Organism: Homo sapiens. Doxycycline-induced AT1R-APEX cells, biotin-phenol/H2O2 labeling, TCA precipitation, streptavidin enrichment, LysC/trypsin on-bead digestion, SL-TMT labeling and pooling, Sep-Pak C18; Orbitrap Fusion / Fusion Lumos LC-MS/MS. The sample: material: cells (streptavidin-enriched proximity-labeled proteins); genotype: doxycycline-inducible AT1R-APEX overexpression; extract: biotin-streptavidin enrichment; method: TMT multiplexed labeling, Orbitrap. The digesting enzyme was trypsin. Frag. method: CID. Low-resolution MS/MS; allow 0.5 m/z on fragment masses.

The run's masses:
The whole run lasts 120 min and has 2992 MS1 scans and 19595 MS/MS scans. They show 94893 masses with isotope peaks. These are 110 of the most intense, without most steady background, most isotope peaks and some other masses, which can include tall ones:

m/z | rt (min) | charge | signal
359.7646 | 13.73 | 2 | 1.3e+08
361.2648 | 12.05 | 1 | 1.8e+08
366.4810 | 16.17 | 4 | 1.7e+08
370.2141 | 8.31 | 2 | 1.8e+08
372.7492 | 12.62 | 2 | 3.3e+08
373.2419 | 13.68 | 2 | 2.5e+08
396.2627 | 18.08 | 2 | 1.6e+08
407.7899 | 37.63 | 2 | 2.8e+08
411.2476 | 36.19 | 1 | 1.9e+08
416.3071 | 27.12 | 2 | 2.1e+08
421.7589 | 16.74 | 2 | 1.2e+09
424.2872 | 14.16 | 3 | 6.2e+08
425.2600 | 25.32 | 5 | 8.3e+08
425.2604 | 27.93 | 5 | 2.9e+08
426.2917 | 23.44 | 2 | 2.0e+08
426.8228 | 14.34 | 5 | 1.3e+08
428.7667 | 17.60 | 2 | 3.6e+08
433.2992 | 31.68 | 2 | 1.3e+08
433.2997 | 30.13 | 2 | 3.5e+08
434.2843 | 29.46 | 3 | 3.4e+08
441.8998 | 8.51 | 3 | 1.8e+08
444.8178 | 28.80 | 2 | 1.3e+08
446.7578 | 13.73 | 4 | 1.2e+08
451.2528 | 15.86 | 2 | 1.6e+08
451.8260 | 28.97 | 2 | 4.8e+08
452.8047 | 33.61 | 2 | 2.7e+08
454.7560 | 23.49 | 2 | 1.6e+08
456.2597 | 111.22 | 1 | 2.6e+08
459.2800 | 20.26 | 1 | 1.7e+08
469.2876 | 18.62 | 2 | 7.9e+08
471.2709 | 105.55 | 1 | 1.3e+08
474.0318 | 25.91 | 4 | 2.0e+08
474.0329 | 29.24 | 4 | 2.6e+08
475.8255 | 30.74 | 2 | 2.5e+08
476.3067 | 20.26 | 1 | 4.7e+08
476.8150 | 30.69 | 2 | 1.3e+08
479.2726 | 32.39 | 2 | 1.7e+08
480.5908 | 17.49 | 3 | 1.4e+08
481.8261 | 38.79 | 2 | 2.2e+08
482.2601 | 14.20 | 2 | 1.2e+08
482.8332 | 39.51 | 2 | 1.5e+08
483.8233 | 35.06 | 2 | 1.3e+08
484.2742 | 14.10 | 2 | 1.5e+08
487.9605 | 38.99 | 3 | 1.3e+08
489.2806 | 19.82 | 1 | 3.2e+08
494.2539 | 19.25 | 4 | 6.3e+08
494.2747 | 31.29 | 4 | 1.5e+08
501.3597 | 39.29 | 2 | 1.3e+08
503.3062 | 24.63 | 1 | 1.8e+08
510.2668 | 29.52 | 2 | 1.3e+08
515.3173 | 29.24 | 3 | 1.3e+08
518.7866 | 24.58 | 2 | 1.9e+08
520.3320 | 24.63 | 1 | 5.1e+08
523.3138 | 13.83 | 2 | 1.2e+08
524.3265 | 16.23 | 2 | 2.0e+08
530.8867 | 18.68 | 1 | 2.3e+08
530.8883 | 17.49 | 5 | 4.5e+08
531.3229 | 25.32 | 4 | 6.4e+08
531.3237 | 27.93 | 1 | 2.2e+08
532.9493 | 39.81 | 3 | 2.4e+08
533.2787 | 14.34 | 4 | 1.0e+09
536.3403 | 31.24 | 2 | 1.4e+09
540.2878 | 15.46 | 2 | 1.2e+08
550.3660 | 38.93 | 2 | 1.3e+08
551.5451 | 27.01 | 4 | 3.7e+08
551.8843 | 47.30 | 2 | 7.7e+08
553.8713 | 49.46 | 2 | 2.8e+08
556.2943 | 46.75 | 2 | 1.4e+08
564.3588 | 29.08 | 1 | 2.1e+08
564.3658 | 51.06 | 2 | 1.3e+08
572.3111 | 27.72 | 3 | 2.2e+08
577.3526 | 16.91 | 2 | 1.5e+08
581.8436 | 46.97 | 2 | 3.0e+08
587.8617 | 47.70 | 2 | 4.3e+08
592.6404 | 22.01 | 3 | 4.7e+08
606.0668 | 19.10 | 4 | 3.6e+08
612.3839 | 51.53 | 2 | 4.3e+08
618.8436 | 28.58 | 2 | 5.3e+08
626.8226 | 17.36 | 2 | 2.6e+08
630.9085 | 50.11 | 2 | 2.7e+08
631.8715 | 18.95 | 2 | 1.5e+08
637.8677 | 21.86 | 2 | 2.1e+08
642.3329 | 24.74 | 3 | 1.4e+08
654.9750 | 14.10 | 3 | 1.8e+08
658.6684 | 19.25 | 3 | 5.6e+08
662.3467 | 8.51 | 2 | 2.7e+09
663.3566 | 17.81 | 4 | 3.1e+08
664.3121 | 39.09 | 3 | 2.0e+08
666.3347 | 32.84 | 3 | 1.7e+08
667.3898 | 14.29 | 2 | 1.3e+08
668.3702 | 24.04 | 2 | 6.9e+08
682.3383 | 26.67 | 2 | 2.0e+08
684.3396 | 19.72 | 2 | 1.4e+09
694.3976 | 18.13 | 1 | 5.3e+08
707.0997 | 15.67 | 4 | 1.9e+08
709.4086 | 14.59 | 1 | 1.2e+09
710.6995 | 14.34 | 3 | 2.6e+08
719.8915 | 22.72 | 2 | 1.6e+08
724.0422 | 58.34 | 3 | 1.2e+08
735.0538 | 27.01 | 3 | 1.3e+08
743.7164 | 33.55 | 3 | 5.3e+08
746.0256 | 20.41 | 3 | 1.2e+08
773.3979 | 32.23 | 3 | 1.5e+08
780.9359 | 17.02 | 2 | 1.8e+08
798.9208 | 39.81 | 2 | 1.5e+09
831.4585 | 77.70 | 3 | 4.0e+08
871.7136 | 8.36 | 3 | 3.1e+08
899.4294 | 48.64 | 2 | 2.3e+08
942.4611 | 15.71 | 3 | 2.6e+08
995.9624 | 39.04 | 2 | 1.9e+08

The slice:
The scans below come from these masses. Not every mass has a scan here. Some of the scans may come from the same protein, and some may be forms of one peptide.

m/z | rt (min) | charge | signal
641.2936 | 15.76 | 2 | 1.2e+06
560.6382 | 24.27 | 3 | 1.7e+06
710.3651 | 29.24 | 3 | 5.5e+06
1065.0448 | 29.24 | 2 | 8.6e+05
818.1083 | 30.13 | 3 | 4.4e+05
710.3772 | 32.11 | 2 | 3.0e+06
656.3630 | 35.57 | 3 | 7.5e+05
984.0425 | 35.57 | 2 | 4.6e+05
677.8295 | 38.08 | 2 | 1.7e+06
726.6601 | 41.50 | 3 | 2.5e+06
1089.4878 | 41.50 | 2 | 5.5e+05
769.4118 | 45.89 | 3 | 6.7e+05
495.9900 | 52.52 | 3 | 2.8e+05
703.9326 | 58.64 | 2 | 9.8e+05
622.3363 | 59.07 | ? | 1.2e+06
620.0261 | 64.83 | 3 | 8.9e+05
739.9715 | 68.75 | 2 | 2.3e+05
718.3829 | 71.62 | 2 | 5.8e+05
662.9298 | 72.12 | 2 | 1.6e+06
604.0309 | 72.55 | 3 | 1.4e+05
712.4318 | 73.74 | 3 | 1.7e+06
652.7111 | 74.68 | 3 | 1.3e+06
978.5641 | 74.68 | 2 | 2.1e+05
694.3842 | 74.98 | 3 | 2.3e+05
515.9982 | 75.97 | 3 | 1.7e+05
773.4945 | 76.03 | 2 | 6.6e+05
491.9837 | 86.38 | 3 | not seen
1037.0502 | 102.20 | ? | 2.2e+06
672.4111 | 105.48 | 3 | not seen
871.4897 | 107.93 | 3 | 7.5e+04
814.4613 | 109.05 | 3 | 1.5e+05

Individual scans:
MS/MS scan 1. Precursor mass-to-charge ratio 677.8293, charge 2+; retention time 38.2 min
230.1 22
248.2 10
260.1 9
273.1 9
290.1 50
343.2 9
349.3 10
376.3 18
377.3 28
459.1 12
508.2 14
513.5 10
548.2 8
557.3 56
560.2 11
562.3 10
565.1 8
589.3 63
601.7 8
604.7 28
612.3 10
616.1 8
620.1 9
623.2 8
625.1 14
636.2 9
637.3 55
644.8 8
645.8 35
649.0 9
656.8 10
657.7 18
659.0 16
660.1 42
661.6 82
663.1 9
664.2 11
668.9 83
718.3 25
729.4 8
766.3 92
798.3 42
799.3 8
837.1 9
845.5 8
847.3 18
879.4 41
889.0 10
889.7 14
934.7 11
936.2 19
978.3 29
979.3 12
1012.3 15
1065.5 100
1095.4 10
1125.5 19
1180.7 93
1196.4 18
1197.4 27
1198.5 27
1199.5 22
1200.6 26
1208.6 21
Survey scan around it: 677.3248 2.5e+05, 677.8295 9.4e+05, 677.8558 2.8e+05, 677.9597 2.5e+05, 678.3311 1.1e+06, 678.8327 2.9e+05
Fragment assignments: 290.1 (y2), 589.3 (y5), 718.3 (y6), 847.3 (y7), 978.3 (y8), 377.3 (b1), 508.2 (b2), 637.3 (b3), 766.3 (b4), 879.4 (b5), 1065.5 (b7), 273.1 (y2-NH3), 349.3 (a1), 668.9 (parent-H2O 2+), 979.3 (y8 M+1)
Match: [TMT6plex]-FMEELGEDR
Match confidence: 0.99
Alternative assignments: n/a

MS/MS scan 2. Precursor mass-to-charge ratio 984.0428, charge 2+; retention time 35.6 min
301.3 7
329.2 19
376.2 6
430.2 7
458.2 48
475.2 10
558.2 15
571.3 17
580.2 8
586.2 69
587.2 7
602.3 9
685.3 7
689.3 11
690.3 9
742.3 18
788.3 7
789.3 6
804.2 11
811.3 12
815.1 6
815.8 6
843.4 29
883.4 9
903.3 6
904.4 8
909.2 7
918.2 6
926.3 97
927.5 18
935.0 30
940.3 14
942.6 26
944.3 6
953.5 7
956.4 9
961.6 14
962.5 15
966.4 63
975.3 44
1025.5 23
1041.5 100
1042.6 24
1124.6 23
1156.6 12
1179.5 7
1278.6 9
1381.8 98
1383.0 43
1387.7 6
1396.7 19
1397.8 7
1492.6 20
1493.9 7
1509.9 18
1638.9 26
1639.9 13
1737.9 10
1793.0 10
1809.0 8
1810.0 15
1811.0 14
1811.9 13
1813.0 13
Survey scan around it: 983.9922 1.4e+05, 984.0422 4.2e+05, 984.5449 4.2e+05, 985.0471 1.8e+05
Fragment assignments: 571.3 (y5), 685.3 (y6), 742.3 (y7), 843.4 (y8), 942.6 (y9), 1041.5 (y10), 1156.6 (y11), 1381.8 (y13), 1509.9 (y14), 1638.9 (y15), 329.2 (b1), 458.2 (b2), 586.2 (b3), 811.3 (b5), 926.3 (b6), 1025.5 (b7), 1124.6 (b8), 1396.7 (b11), 1493.9 (b12), 1793.0 (b15), 909.2 (b6-NH3), 301.3 (a1), 430.2 (a2), 558.2 (a3), 975.3 (parent-H2O 2+), 587.2 (b3 M+1), 927.5 (b6 M+1), 1042.6 (y10 M+1), 1383.0 (y13 M+1), 1397.8 (b11 M+1), 1639.9 (y15 M+1)
Match: [TMT6plex]-VEQPQDVVTGNPTVVR
Match confidence: 0.99
Alternative assignments: n/a

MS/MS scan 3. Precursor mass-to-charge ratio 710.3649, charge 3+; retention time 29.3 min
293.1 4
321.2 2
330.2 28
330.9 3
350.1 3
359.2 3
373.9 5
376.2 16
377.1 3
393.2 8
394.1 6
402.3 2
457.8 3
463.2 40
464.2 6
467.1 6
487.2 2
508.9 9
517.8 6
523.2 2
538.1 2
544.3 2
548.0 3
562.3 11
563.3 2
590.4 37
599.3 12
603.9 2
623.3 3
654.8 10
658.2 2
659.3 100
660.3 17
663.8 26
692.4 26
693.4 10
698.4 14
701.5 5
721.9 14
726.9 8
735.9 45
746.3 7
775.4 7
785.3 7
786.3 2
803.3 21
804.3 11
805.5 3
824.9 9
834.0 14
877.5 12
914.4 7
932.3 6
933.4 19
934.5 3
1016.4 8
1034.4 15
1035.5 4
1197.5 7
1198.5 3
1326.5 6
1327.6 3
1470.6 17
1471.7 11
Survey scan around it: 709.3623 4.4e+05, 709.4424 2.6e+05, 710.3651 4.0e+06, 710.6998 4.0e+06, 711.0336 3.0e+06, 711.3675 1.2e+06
Fragment assignments: 376.2 (y1), 463.2 (y2), 562.3 (y3), 659.3 (y4), 330.2 (y4 2+), 746.3 (y5), 373.9 (y5 2+), 803.3 (y6), 402.3 (y6 2+), 932.3 (y7), 487.2 (b2), 933.4 (b6), 1034.4 (b7), 517.8 (b7 2+), 1197.5 (b8), 1326.5 (b9), 692.4 (b10 2+), 1470.6 (b11), 735.9 (b11 2+), 834.0 (b13 2+), 914.4 (y7-H2O), 457.8 (y7-H2O 2+), 623.3 (b4-H2O), 1016.4 (b7-H2O), 508.9 (b7-H2O 2+), 590.4 (b8-H2O 2+), 726.9 (b11-H2O 2+), 775.4 (b12-H2O 2+), 824.9 (b13-H2O 2+), 599.3 (b8 2+ or y9 2+), 663.8 (b9 2+ or y10 2+), 877.5 (b14 2+ or y14-NH3 2+), 377.1 (y1 M+1), 464.2 (y2 M+1), 563.3 (y3 M+1), 660.3 (y4 M+1), 934.5 (b6 M+1), 1035.5 (b7 M+1), 1198.5 (b8 M+1), 1327.6 (b9 M+1), 1471.7 (b11 M+1)
Match: [TMT6plex]-EQGPYETYEGSPVSK[TMT6plex]
Match confidence: 0.99
Alternative assignments: n/a

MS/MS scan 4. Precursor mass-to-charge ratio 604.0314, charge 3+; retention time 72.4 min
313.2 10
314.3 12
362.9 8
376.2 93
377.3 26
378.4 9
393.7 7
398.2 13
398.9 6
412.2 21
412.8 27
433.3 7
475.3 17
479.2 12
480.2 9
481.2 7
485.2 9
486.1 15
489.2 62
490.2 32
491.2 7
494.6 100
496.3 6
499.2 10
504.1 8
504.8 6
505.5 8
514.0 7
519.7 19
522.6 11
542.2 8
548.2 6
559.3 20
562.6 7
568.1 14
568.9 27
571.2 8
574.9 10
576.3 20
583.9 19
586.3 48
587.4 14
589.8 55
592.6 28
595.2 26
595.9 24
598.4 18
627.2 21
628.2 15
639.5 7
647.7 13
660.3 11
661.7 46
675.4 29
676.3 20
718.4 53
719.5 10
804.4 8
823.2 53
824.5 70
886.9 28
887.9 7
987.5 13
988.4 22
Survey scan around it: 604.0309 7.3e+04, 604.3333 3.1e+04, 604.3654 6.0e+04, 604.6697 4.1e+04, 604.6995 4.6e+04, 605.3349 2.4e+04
Fragment assignments: 376.2 (y1), 489.2 (y2), 675.4 (y3), 987.5 (y6), 494.6 (y6 2+), 627.2 (b3), 314.3 (b3 2+), 362.9 (b4 2+), 412.2 (b5 2+), 504.1 (b7 2+), 568.1 (b8 2+), 661.7 (b9 2+), 559.3 (b8-H2O 2+), 377.3 (y1 M+1)
Match: [TMT6plex]-IHFPVPSQWIK[TMT6plex]
Match confidence: 0.99
Alternative assignments: n/a

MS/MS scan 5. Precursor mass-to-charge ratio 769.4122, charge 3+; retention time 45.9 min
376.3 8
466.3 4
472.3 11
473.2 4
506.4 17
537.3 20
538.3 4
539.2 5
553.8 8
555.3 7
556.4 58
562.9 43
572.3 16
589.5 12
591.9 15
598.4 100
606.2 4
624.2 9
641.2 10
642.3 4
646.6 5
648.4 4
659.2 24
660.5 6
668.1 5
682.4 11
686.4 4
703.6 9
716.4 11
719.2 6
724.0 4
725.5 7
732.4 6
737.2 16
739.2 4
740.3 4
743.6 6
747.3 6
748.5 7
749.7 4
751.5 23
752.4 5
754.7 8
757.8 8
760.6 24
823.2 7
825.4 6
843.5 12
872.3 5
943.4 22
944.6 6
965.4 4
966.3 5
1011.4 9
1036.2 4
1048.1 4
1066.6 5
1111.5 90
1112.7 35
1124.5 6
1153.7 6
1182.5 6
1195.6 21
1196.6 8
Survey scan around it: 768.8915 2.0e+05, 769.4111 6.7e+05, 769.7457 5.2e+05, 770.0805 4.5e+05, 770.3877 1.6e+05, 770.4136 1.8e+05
Fragment assignments: 943.4 (y8), 472.3 (y8 2+), 1111.5 (y10), 556.4 (y10 2+), 1182.5 (y11), 591.9 (y11 2+), 648.4 (y12 2+), 732.4 (y14 2+), 572.3 (b3), 659.2 (b4), 843.5 (b6), 1011.4 (b8), 506.4 (b8 2+), 1124.5 (b9), 562.9 (b9 2+), 1195.6 (b10), 598.4 (b10 2+), 682.4 (b12 2+), 1066.6 (b19 2+), 555.3 (b3-NH3), 641.2 (b4-H2O), 825.4 (b6-H2O), 589.5 (b10-H2O 2+), 944.6 (y8 M+1), 1112.7 (y10 M+1), 1196.6 (b10 M+1)
Match: [TMT6plex]-QDVSPSPALAPAPDSVEQLR
Match confidence: 0.90
Alternative assignments: n/a

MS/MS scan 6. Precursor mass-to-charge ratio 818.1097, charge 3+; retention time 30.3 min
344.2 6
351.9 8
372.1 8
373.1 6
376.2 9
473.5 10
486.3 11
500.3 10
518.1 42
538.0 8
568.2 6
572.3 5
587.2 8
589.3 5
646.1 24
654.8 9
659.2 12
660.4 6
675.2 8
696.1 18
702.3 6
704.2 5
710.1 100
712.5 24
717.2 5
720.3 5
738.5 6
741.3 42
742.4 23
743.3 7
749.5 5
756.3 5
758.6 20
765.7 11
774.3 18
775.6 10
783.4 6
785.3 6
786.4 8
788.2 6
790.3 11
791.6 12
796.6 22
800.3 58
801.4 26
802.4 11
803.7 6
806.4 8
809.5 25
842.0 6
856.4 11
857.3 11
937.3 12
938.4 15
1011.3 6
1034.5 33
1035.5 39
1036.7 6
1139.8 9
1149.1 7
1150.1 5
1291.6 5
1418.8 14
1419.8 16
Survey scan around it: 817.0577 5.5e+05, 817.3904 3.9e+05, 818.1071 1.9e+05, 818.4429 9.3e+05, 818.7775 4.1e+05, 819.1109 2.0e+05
Fragment assignments: 486.3 (y4), 741.3 (y7), 937.3 (y9), 1034.5 (y10), 518.1 (y10 2+), 1291.6 (y12), 702.3 (b2), 473.5 (b4 2+), 538.0 (b5 2+), 1418.8 (b8), 710.1 (b8 2+), 758.6 (b9 2+), 856.4 (b11 2+), 1139.8 (b17 2+), 372.1 (y3-NH3), 749.5 (b9-H2O 2+), 646.1 (y12 2+ or b7 2+), 742.4 (y7 M+1), 1419.8 (b8 M+1)
Match: [TMT6plex]-K[TMT6plex]DNEESEQPPVPGTPTLR
Match confidence: 0.99
Alternative assignments: n/a

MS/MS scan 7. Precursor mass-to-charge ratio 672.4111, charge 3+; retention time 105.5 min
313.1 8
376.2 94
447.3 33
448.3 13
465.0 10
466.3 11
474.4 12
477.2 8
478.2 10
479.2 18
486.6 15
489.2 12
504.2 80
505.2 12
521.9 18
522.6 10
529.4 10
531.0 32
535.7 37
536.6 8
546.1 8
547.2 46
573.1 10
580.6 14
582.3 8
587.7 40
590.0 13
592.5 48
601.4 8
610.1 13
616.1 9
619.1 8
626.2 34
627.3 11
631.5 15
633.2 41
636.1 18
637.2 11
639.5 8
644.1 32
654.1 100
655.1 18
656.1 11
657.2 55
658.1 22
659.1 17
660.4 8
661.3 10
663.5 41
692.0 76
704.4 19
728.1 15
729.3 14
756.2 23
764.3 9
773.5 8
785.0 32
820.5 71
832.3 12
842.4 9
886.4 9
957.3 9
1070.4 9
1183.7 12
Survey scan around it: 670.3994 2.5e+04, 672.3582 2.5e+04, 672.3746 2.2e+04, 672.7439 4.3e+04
Fragment assignments: 376.2 (y1), 447.3 (y2), 504.2 (y3), 633.2 (y4), 704.4 (y5), 832.3 (y6), 660.4 (b4), 773.5 (b5), 886.4 (b6), 479.2 (b7 2+), 535.7 (b8 2+), 1183.7 (b9), 592.5 (b9 2+), 692.0 (b11 2+), 785.0 (b13 2+), 820.5 (b14 2+), 448.3 (y2 M+1), 505.2 (y3 M+1)
Match: [TMT6plex]-SLETLLALLQAEGAK[TMT6plex]
Match confidence: 0.99
Alternative assignments: n/a

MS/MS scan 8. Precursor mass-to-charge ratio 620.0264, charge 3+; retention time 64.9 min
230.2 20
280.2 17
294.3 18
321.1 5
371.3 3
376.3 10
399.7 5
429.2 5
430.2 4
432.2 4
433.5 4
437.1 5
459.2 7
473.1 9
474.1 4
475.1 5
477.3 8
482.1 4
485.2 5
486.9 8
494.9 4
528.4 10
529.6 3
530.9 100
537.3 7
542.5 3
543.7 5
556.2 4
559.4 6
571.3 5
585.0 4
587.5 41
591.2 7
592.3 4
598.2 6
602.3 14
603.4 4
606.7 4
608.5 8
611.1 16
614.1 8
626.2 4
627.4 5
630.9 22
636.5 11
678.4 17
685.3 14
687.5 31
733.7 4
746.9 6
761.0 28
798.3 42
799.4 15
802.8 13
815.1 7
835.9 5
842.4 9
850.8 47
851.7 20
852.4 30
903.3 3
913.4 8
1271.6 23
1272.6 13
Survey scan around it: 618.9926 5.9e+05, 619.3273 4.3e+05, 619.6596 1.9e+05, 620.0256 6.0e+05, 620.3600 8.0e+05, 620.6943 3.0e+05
Fragment assignments: 485.2 (y3), 598.2 (y4), 685.3 (y5), 913.4 (y7), 1271.6 (y11), 636.5 (y11 2+), 294.3 (b1 2+), 371.3 (b3 2+), 473.1 (b5 2+), 630.9 (b8 2+), 687.5 (b9 2+), 761.0 (b10 2+), 842.4 (b11 2+), 321.1 (y2-NH3), 678.4 (b9-H2O 2+), 530.9 (y8 2+ or b6 2+), 587.5 (b7 2+ or b1), 798.3 (y6 or b4), 614.1 (parent-H2O 3+), 1272.6 (y11 M+1)
Match: [TMT6plex]-K[TMT6plex]PGGFDISLFYR
Match confidence: 0.99
Alternative assignments: n/a

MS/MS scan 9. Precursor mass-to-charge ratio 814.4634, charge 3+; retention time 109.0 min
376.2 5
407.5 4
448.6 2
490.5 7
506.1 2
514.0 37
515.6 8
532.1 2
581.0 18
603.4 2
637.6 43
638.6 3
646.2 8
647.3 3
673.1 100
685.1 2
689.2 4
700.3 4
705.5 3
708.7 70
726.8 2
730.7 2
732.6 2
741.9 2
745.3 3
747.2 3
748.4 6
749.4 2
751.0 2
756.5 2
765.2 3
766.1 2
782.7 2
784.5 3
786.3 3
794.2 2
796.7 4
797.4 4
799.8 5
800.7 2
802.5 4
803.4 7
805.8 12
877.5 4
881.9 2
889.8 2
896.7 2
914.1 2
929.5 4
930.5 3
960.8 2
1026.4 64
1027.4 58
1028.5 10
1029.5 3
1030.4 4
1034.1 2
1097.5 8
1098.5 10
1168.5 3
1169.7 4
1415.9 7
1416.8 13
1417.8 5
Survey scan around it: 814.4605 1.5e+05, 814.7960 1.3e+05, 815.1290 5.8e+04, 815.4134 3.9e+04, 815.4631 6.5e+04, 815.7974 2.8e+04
Fragment assignments: 646.2 (y6), 745.3 (y7), 929.5 (y9), 1026.4 (y10), 514.0 (y10 2+), 1097.5 (y11), 1168.5 (y12), 700.3 (b4), 581.0 (b8 2+), 637.6 (b9 2+), 673.1 (b10 2+), 1415.9 (b11), 708.7 (b11 2+), 805.8 (b13 2+ or y16-H2O 2+), 647.3 (y6 M+1), 930.5 (y9 M+1)
Match: [TMT6plex]-FLPLITDMLAAPPSVGVDISR
Match confidence: 0.99
Alternative assignments: n/a

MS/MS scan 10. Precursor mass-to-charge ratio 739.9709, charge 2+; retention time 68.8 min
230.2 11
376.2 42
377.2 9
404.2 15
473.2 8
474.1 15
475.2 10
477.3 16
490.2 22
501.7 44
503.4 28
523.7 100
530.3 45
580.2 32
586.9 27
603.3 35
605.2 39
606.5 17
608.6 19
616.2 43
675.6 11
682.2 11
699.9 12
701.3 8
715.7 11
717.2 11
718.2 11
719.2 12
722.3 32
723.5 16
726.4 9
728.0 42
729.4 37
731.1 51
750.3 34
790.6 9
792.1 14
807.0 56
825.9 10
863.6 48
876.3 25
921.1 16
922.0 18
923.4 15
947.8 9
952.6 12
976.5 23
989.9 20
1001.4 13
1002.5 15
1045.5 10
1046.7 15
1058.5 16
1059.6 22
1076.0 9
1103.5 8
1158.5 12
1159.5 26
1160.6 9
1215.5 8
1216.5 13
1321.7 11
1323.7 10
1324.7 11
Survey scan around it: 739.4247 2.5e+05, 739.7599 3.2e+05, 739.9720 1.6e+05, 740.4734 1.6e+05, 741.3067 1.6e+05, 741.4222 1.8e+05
Fragment assignments: 490.2 (y2), 603.3 (y3), 750.3 (y4), 863.6 (y5), 976.5 (y6), 404.2 (b2), 503.4 (b3), 616.2 (b4), 729.4 (b5), 876.3 (b6), 1103.5 (b8), 473.2 (y2-NH3), 376.2 (y1 or a2), 731.1 (parent-H2O 2+)
Match: [TMT6plex]-SSVILFLNK[TMT6plex]
Match confidence: 0.99
Alternative assignments: n/a

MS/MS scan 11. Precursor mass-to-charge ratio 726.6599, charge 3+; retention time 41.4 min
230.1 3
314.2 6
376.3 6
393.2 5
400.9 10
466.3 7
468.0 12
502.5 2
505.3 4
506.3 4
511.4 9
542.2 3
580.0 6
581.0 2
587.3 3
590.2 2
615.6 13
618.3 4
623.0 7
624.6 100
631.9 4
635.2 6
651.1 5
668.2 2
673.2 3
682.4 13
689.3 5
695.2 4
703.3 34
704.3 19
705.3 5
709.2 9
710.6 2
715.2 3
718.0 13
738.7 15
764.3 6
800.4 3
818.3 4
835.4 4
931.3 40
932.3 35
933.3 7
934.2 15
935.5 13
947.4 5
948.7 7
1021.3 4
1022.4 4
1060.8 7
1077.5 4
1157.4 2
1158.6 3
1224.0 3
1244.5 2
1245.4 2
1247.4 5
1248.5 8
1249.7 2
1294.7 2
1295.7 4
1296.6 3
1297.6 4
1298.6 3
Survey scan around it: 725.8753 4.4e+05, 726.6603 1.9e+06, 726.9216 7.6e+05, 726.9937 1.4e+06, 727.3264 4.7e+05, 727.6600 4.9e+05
Fragment assignments: 651.1 (y5), 934.2 (y8), 468.0 (y8 2+), 1021.3 (y9), 511.4 (y9 2+), 1247.4 (y11), 624.6 (y11 2+), 738.7 (y13 2+), 590.2 (b3), 703.3 (b4), 800.4 (b5), 400.9 (b5 2+), 931.3 (b6), 1157.4 (b8), 1244.5 (b9), 764.3 (b12 2+), 615.6 (y11-NH3 2+ or y11-H2O 2+), 704.3 (b4 M+1)
Match: [TMT6plex]-C[Carbamidomethyl]EALPMPESPDAANC[Carbamidomethyl]MR
Match confidence: 0.99
Alternative assignments: n/a

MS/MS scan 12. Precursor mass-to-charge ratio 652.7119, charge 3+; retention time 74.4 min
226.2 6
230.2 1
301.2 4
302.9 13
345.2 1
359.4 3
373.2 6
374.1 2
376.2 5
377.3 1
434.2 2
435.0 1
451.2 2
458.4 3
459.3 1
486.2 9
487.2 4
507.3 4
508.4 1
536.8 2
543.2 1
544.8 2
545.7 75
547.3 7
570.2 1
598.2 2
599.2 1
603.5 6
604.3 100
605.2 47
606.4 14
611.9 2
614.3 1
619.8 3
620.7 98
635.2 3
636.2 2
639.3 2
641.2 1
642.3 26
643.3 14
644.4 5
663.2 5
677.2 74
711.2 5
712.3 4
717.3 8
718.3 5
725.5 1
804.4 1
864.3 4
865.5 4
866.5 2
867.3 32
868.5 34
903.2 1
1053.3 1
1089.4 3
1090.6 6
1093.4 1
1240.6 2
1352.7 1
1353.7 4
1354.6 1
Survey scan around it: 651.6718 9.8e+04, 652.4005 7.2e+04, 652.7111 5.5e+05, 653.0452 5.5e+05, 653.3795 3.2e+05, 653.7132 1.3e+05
Fragment assignments: 376.2 (y1), 507.3 (y2), 604.3 (y3), 302.9 (y3 2+), 717.3 (y4), 359.4 (y4 2+), 864.3 (y5), 1089.4 (y7), 545.7 (y7 2+), 301.2 (b1), 642.3 (b4), 867.3 (b6), 434.2 (b6 2+), 620.7 (b9 2+), 1352.7 (b10), 677.2 (b10 2+), 377.3 (y1 M+1), 508.4 (y2 M+1), 605.2 (y3 M+1), 643.3 (b4 M+1), 718.3 (y4 M+1)
Match: [TMT6plex]-APPFPQPQFIPMK[TMT6plex]
Match confidence: 0.99
Alternative assignments: n/a

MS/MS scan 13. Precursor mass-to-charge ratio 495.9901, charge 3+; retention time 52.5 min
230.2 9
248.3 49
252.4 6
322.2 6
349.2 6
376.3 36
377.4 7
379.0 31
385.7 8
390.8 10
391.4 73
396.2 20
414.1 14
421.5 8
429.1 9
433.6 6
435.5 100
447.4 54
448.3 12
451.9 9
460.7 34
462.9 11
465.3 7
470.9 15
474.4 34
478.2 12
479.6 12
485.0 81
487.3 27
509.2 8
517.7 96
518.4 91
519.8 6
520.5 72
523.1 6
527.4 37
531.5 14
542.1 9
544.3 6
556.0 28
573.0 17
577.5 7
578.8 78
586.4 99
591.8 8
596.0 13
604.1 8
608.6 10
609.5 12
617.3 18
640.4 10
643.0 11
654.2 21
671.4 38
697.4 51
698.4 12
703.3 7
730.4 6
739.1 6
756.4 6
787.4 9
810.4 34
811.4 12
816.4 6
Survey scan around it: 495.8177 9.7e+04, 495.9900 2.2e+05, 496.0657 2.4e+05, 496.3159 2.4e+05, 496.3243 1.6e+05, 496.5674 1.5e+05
Fragment assignments: 376.3 (y1), 447.4 (y2), 518.4 (y3), 730.4 (y5), 322.2 (b3 2+), 756.4 (b4), 379.0 (b4 2+), 435.5 (b5 2+), 485.0 (b6 2+), 520.5 (b7 2+), 556.0 (b8 2+), 377.4 (y1 M+1), 448.3 (y2 M+1)
Match: [TMT6plex]-YHLLLVAAK[TMT6plex]
Match confidence: 0.99
Alternative assignments: n/a

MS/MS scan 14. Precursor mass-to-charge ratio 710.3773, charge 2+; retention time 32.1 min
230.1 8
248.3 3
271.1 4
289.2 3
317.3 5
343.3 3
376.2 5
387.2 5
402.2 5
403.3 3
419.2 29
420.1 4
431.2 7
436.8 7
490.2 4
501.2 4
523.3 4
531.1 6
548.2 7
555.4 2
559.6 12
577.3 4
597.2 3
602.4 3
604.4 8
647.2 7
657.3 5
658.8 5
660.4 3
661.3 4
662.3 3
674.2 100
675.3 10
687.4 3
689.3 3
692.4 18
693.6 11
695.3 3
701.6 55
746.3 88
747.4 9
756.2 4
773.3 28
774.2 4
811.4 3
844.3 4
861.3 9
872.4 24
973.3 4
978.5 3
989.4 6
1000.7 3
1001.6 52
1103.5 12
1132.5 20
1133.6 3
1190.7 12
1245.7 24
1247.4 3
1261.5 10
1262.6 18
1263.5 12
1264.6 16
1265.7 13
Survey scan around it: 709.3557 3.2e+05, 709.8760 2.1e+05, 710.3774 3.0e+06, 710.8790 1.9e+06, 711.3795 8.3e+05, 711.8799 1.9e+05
Fragment assignments: 419.2 (y3), 548.2 (y4), 647.2 (y5), 746.3 (y6), 861.3 (y7), 989.4 (y8), 1103.5 (y9), 317.3 (b1), 431.2 (b2), 559.6 (b3), 674.2 (b4), 773.3 (b5), 872.4 (b6), 1001.6 (b7), 1132.5 (b8), 1245.7 (b9), 271.1 (y2-NH3), 402.2 (y3-NH3), 657.3 (b4-NH3), 756.2 (b5-NH3), 289.2 (a1), 701.6 (parent-H2O 2+), 420.1 (y3 M+1), 675.3 (b4 M+1), 747.4 (y6 M+1), 774.2 (b5 M+1), 1133.6 (b8 M+1)
Match: [TMT6plex]-SNQDVVEMIR
Match confidence: 0.99
Alternative assignments: n/a

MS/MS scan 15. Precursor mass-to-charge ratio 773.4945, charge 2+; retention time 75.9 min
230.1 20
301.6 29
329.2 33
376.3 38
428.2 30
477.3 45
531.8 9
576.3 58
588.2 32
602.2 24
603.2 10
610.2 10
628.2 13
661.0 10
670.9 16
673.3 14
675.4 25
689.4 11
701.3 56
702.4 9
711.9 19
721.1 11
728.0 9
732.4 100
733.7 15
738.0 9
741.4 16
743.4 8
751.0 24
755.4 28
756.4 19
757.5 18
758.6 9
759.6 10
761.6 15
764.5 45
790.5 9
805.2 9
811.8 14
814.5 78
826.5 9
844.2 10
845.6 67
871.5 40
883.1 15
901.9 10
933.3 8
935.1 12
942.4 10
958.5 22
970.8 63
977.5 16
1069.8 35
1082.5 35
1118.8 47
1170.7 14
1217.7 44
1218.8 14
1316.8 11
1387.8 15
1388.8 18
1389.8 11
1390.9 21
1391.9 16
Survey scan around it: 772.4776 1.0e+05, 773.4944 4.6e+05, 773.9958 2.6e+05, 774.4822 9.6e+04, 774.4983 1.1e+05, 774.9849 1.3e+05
Fragment assignments: 376.3 (y1), 477.3 (y2), 576.3 (y3), 675.4 (y4), 732.4 (y5), 845.6 (y6), 958.5 (y7), 1118.8 (y8), 1217.7 (y9), 329.2 (b1), 428.2 (b2), 588.2 (b3), 701.3 (b4), 814.5 (b5), 871.5 (b6), 1069.8 (b8), 1170.7 (b9), 673.3 (a4), 764.5 (parent-H2O 2+), 702.4 (b4 M+1), 1218.8 (y9 M+1)
Match: [TMT6plex]-VVC[Carbamidomethyl]LLGVVTK[TMT6plex]
Match confidence: 0.99
Alternative assignments: n/a

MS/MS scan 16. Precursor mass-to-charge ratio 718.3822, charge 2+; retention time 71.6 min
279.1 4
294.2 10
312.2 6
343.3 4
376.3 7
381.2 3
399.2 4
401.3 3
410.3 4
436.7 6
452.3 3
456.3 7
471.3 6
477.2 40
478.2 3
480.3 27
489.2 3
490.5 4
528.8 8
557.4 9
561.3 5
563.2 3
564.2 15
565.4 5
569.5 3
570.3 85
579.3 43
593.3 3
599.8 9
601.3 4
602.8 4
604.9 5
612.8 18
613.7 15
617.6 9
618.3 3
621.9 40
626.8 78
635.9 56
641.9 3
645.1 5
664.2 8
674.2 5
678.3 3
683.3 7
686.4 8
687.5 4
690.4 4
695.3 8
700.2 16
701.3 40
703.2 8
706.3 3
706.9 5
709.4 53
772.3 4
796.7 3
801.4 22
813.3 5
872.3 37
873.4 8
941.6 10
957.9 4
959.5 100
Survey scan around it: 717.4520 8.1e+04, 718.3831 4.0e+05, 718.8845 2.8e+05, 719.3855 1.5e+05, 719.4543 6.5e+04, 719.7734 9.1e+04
Fragment assignments: 279.1 (y2), 477.2 (y4), 564.2 (y5), 772.3 (y7), 563.2 (b2), 664.2 (b3), 801.4 (b4), 872.3 (b5), 959.5 (b6), 480.3 (b6 2+), 528.8 (b7 2+), 579.3 (b8 2+), 635.9 (b9 2+), 941.6 (b6-H2O), 709.4 (parent-H2O 2+), 478.2 (y4 M+1), 565.4 (y5 M+1)
Match: [TMT6plex]-WFTHASPTLF
Match confidence: 0.99
Alternative assignments: n/a

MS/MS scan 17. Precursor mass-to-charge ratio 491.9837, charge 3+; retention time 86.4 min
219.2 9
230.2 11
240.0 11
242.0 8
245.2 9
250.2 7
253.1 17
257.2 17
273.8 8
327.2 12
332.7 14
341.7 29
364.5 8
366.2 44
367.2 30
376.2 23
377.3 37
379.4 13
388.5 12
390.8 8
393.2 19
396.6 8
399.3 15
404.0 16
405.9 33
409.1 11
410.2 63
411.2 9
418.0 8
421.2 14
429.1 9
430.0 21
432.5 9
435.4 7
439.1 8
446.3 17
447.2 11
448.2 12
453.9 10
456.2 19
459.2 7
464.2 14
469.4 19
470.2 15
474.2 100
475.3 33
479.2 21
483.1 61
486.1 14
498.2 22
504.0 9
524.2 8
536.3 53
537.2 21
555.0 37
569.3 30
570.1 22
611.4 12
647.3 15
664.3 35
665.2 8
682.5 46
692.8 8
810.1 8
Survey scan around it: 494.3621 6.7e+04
Fragment assignments: 253.1 (y2), 366.2 (y3), 479.2 (y4), 536.3 (y5), 664.3 (y6), 332.7 (y6 2+), 456.2 (b2), 569.3 (b3), 682.5 (b4), 405.9 (b5 2+), 498.2 (b7 2+), 555.0 (b8 2+), 611.4 (b9 2+), 486.1 (parent-H2O 3+), 537.2 (y5 M+1), 665.2 (y6 M+1)
Match: [TMT6plex]-LLLLQQGLLPH
Match confidence: 0.99
Alternative assignments: n/a

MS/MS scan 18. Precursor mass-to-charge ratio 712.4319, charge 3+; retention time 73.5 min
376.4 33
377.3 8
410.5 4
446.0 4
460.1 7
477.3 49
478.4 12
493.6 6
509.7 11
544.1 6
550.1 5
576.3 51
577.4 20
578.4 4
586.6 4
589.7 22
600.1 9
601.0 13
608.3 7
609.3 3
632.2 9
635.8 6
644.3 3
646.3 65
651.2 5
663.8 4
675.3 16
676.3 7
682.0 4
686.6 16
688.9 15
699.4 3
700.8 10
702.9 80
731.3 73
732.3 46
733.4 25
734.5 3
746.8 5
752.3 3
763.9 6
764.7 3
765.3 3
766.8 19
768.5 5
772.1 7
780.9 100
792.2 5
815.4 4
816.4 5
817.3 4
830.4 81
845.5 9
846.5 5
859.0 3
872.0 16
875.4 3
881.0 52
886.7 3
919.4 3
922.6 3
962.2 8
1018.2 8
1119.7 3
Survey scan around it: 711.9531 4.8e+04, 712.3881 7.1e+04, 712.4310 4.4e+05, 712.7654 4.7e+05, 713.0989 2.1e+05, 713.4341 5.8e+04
Against scan 15, this peptide measures about 589.30 Da heavier. The peaks in common include that scan's y1, y2, y3, y4 and y6.
Fragment assignments: 376.4 (y1), 477.3 (y2), 576.3 (y3), 675.3 (y4), 845.5 (y6), 608.3 (b3), 509.7 (b7 2+), 589.7 (b8 2+), 646.3 (b9 2+), 702.9 (b10 2+), 731.3 (b11 2+), 780.9 (b12 2+), 830.4 (b13 2+), 881.0 (b14 2+), 872.0 (b14-NH3 2+ or b14-H2O 2+), 377.3 (y1 M+1), 478.4 (y2 M+1), 577.4 (y3 M+1), 676.3 (y4 M+1), 846.5 (y6 M+1)
Match: [TMT6plex]-LQHPNVVC[Carbamidomethyl]LLGVVTK[TMT6plex]
Match confidence: 0.99
Alternative assignments: n/a

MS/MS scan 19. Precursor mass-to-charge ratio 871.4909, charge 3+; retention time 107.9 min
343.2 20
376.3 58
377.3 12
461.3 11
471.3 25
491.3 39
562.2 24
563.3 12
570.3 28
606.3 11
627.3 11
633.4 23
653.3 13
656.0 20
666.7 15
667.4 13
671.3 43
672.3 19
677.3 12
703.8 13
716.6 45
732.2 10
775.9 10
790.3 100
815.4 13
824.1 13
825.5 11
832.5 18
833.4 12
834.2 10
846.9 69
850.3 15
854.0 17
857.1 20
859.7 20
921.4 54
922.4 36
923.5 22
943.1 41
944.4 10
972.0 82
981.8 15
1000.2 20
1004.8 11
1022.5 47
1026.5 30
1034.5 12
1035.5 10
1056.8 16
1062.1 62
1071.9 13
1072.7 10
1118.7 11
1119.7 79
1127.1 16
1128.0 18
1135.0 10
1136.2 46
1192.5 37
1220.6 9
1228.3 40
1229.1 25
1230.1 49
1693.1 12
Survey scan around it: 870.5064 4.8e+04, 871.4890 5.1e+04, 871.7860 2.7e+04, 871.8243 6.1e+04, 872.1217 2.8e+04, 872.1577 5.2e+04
Fragment assignments: none made
Match: unassigned

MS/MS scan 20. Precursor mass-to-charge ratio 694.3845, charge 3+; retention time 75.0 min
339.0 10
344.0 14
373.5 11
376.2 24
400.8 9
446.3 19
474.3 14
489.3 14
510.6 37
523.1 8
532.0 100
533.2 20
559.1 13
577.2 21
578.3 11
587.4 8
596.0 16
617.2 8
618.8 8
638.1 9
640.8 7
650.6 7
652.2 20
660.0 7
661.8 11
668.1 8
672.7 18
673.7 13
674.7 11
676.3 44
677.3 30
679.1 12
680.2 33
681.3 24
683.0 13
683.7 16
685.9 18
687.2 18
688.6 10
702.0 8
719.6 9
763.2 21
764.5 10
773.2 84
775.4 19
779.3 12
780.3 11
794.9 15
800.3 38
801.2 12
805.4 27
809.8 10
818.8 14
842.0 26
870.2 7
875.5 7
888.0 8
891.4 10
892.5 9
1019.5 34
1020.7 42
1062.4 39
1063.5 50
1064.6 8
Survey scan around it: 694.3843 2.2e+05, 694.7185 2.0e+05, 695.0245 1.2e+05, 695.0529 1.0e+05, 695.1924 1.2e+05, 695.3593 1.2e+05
Fragment assignments: 533.2 (y5), 680.2 (y6), 779.3 (y7), 1062.4 (y9), 532.0 (y9 2+), 596.0 (y10 2+), 660.0 (y11 2+), 870.2 (y15 2+), 577.2 (b3), 676.3 (b4), 891.4 (b6), 1019.5 (b7), 652.2 (b9 2+), 818.8 (b12 2+), 446.3 (y4 or b6 2+), 688.6 (parent-H2O 3+), 578.3 (b3 M+1)
Match: [TMT6plex]-IAYVSQQPWVFSGTLR
Match confidence: 0.99
Alternative assignments: n/a

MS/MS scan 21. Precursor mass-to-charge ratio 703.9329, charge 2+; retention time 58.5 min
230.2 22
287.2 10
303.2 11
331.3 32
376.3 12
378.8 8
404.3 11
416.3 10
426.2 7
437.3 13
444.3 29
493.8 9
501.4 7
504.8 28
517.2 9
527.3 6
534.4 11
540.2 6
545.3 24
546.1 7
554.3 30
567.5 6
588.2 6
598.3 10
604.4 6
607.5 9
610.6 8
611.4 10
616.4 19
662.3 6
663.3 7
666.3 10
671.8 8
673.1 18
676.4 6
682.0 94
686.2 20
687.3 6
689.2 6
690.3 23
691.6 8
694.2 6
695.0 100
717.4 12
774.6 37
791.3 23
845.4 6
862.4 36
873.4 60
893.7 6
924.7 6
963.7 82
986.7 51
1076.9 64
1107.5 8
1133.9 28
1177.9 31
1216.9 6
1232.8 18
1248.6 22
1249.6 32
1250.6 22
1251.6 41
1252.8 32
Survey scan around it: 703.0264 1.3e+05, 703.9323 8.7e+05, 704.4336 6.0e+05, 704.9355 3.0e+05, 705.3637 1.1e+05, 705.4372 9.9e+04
Fragment assignments: 534.4 (y4), 690.3 (y6), 791.3 (y7), 862.4 (y8), 963.7 (y9), 1076.9 (y10), 331.3 (b1), 444.3 (b2), 545.3 (b3), 616.4 (b4), 717.4 (b5), 774.6 (b6), 873.4 (b7), 986.7 (b8), 1133.9 (b9), 1232.8 (b10), 404.3 (y3-NH3), 426.2 (b2-H2O), 527.3 (b3-H2O), 598.3 (b4-H2O), 303.2 (a1), 416.3 (a2), 517.2 (a3 or y4-NH3), 695.0 (parent-H2O 2+), 546.1 (b3 M+1)
Match: [TMT6plex]-TITATGVLFVR
Match confidence: 0.99
Alternative assignments: n/a

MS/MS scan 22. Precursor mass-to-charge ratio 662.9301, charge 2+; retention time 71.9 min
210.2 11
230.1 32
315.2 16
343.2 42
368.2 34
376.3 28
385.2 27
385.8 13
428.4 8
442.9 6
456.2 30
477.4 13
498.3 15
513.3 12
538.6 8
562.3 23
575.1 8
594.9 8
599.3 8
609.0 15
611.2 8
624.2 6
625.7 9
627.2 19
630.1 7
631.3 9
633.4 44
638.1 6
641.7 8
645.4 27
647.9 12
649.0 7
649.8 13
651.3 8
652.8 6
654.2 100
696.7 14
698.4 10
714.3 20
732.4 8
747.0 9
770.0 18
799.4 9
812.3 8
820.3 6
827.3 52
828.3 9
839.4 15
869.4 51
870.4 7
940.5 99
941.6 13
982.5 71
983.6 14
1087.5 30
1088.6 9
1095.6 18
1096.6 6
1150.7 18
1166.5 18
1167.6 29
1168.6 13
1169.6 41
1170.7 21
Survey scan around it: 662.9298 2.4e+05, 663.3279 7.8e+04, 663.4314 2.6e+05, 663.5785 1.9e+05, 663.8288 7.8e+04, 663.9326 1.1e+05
Fragment assignments: 385.2 (y3), 498.3 (y4), 611.2 (y5), 698.4 (y6), 812.3 (y7), 869.4 (y8), 982.5 (y9), 343.2 (b1), 456.2 (b2), 513.3 (b3), 627.2 (b4), 714.3 (b5), 827.3 (b6), 940.5 (b7), 1150.7 (b9), 315.2 (a1), 428.4 (a2), 599.3 (a4), 799.4 (a6), 654.2 (parent-H2O 2+), 828.3 (b6 M+1), 870.4 (y8 M+1), 941.6 (b7 M+1), 983.6 (y9 M+1)
Match: [TMT6plex]-LLGNSLLPIR
Match confidence: 0.99
Alternative assignments: n/a

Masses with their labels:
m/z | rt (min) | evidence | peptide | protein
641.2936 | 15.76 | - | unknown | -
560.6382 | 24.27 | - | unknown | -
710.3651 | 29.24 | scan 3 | [TMT6plex]-EQGPYETYEGSPVSK[TMT6plex] | RRM1
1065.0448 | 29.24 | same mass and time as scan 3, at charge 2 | [TMT6plex]-EQGPYETYEGSPVSK[TMT6plex] | RRM1
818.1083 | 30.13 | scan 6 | [TMT6plex]-K[TMT6plex]DNEESEQPPVPGTPTLR | ABCC4
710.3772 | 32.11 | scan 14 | [TMT6plex]-SNQDVVEMIR | ROR2
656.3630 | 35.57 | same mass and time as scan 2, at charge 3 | [TMT6plex]-VEQPQDVVTGNPTVVR | IQGAP3
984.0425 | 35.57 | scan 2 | [TMT6plex]-VEQPQDVVTGNPTVVR | IQGAP3
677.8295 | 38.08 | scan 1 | [TMT6plex]-FMEELGEDR | ROR2
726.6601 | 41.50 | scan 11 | [TMT6plex]-C[Carbamidomethyl]EALPMPESPDAANC[Carbamidomethyl]MR | ROR2
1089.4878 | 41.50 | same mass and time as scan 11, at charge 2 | [TMT6plex]-C[Carbamidomethyl]EALPMPESPDAANC[Carbamidomethyl]MR | ROR2
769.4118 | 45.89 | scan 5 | [TMT6plex]-QDVSPSPALAPAPDSVEQLR | DENND1A
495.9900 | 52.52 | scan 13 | [TMT6plex]-YHLLLVAAK[TMT6plex] | IQGAP3
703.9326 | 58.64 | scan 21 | [TMT6plex]-TITATGVLFVR | ROR2
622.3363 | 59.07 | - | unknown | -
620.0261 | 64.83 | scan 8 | [TMT6plex]-K[TMT6plex]PGGFDISLFYR | XRCC6
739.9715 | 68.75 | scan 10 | [TMT6plex]-SSVILFLNK[TMT6plex] | GNAQ (or a close relative)
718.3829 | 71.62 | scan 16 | [TMT6plex]-WFTHASPTLF | RRM1
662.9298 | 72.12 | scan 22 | [TMT6plex]-LLGNSLLPIR | ROR2
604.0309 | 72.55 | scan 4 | [TMT6plex]-IHFPVPSQWIK[TMT6plex] | STON1
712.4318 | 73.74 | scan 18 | [TMT6plex]-LQHPNVVC[Carbamidomethyl]LLGVVTK[TMT6plex] | ROR2
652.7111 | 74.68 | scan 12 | [TMT6plex]-APPFPQPQFIPMK[TMT6plex] | ROR2
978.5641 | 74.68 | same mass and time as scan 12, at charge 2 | [TMT6plex]-APPFPQPQFIPMK[TMT6plex] | ROR2
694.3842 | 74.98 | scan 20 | [TMT6plex]-IAYVSQQPWVFSGTLR | ABCC4
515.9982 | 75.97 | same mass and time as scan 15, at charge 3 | [TMT6plex]-VVC[Carbamidomethyl]LLGVVTK[TMT6plex] | ROR2
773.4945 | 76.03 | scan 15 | [TMT6plex]-VVC[Carbamidomethyl]LLGVVTK[TMT6plex] | ROR2
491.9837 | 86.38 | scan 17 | [TMT6plex]-LLLLQQGLLPH | TYRO3
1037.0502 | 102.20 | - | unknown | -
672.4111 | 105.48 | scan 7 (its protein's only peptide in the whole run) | [TMT6plex]-SLETLLALLQAEGAK[TMT6plex] | VPS37B (rests on one peptide)
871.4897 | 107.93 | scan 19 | unknown | -
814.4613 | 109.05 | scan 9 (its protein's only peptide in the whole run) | [TMT6plex]-FLPLITDMLAAPPSVGVDISR | KATNB1 (rests on one peptide)

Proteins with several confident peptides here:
- Scans 1, 11, 12, 14, 15, 18, 21 and 22: 8 peptides of Tyrosine-protein kinase transmembrane receptor ROR2 (ROR2, Q01974). These scans cover residues 143-153, 286-302, 475-483, 531-545, 648-657, 697-706 and 793-805 of its 943 residues.
- Scans 2 and 13: 2 peptides of Ras GTPase-activating-like protein IQGAP3 (IQGAP3, Q86VI3). These scans cover residues 565-573 and 1022-1037 of its 1631 residues.
- Scans 3 and 16: 2 peptides of Ribonucleoside-diphosphate reductase large subunit (RRM1, P23921). These scans cover residues 197-206 and 549-563 of its 792 residues.
- Scans 6 and 20: 2 peptides of ATP-binding cassette sub-family C member 4 (ABCC4, O15439). These scans cover residues 475-490 and 633-650 of its 1325 residues.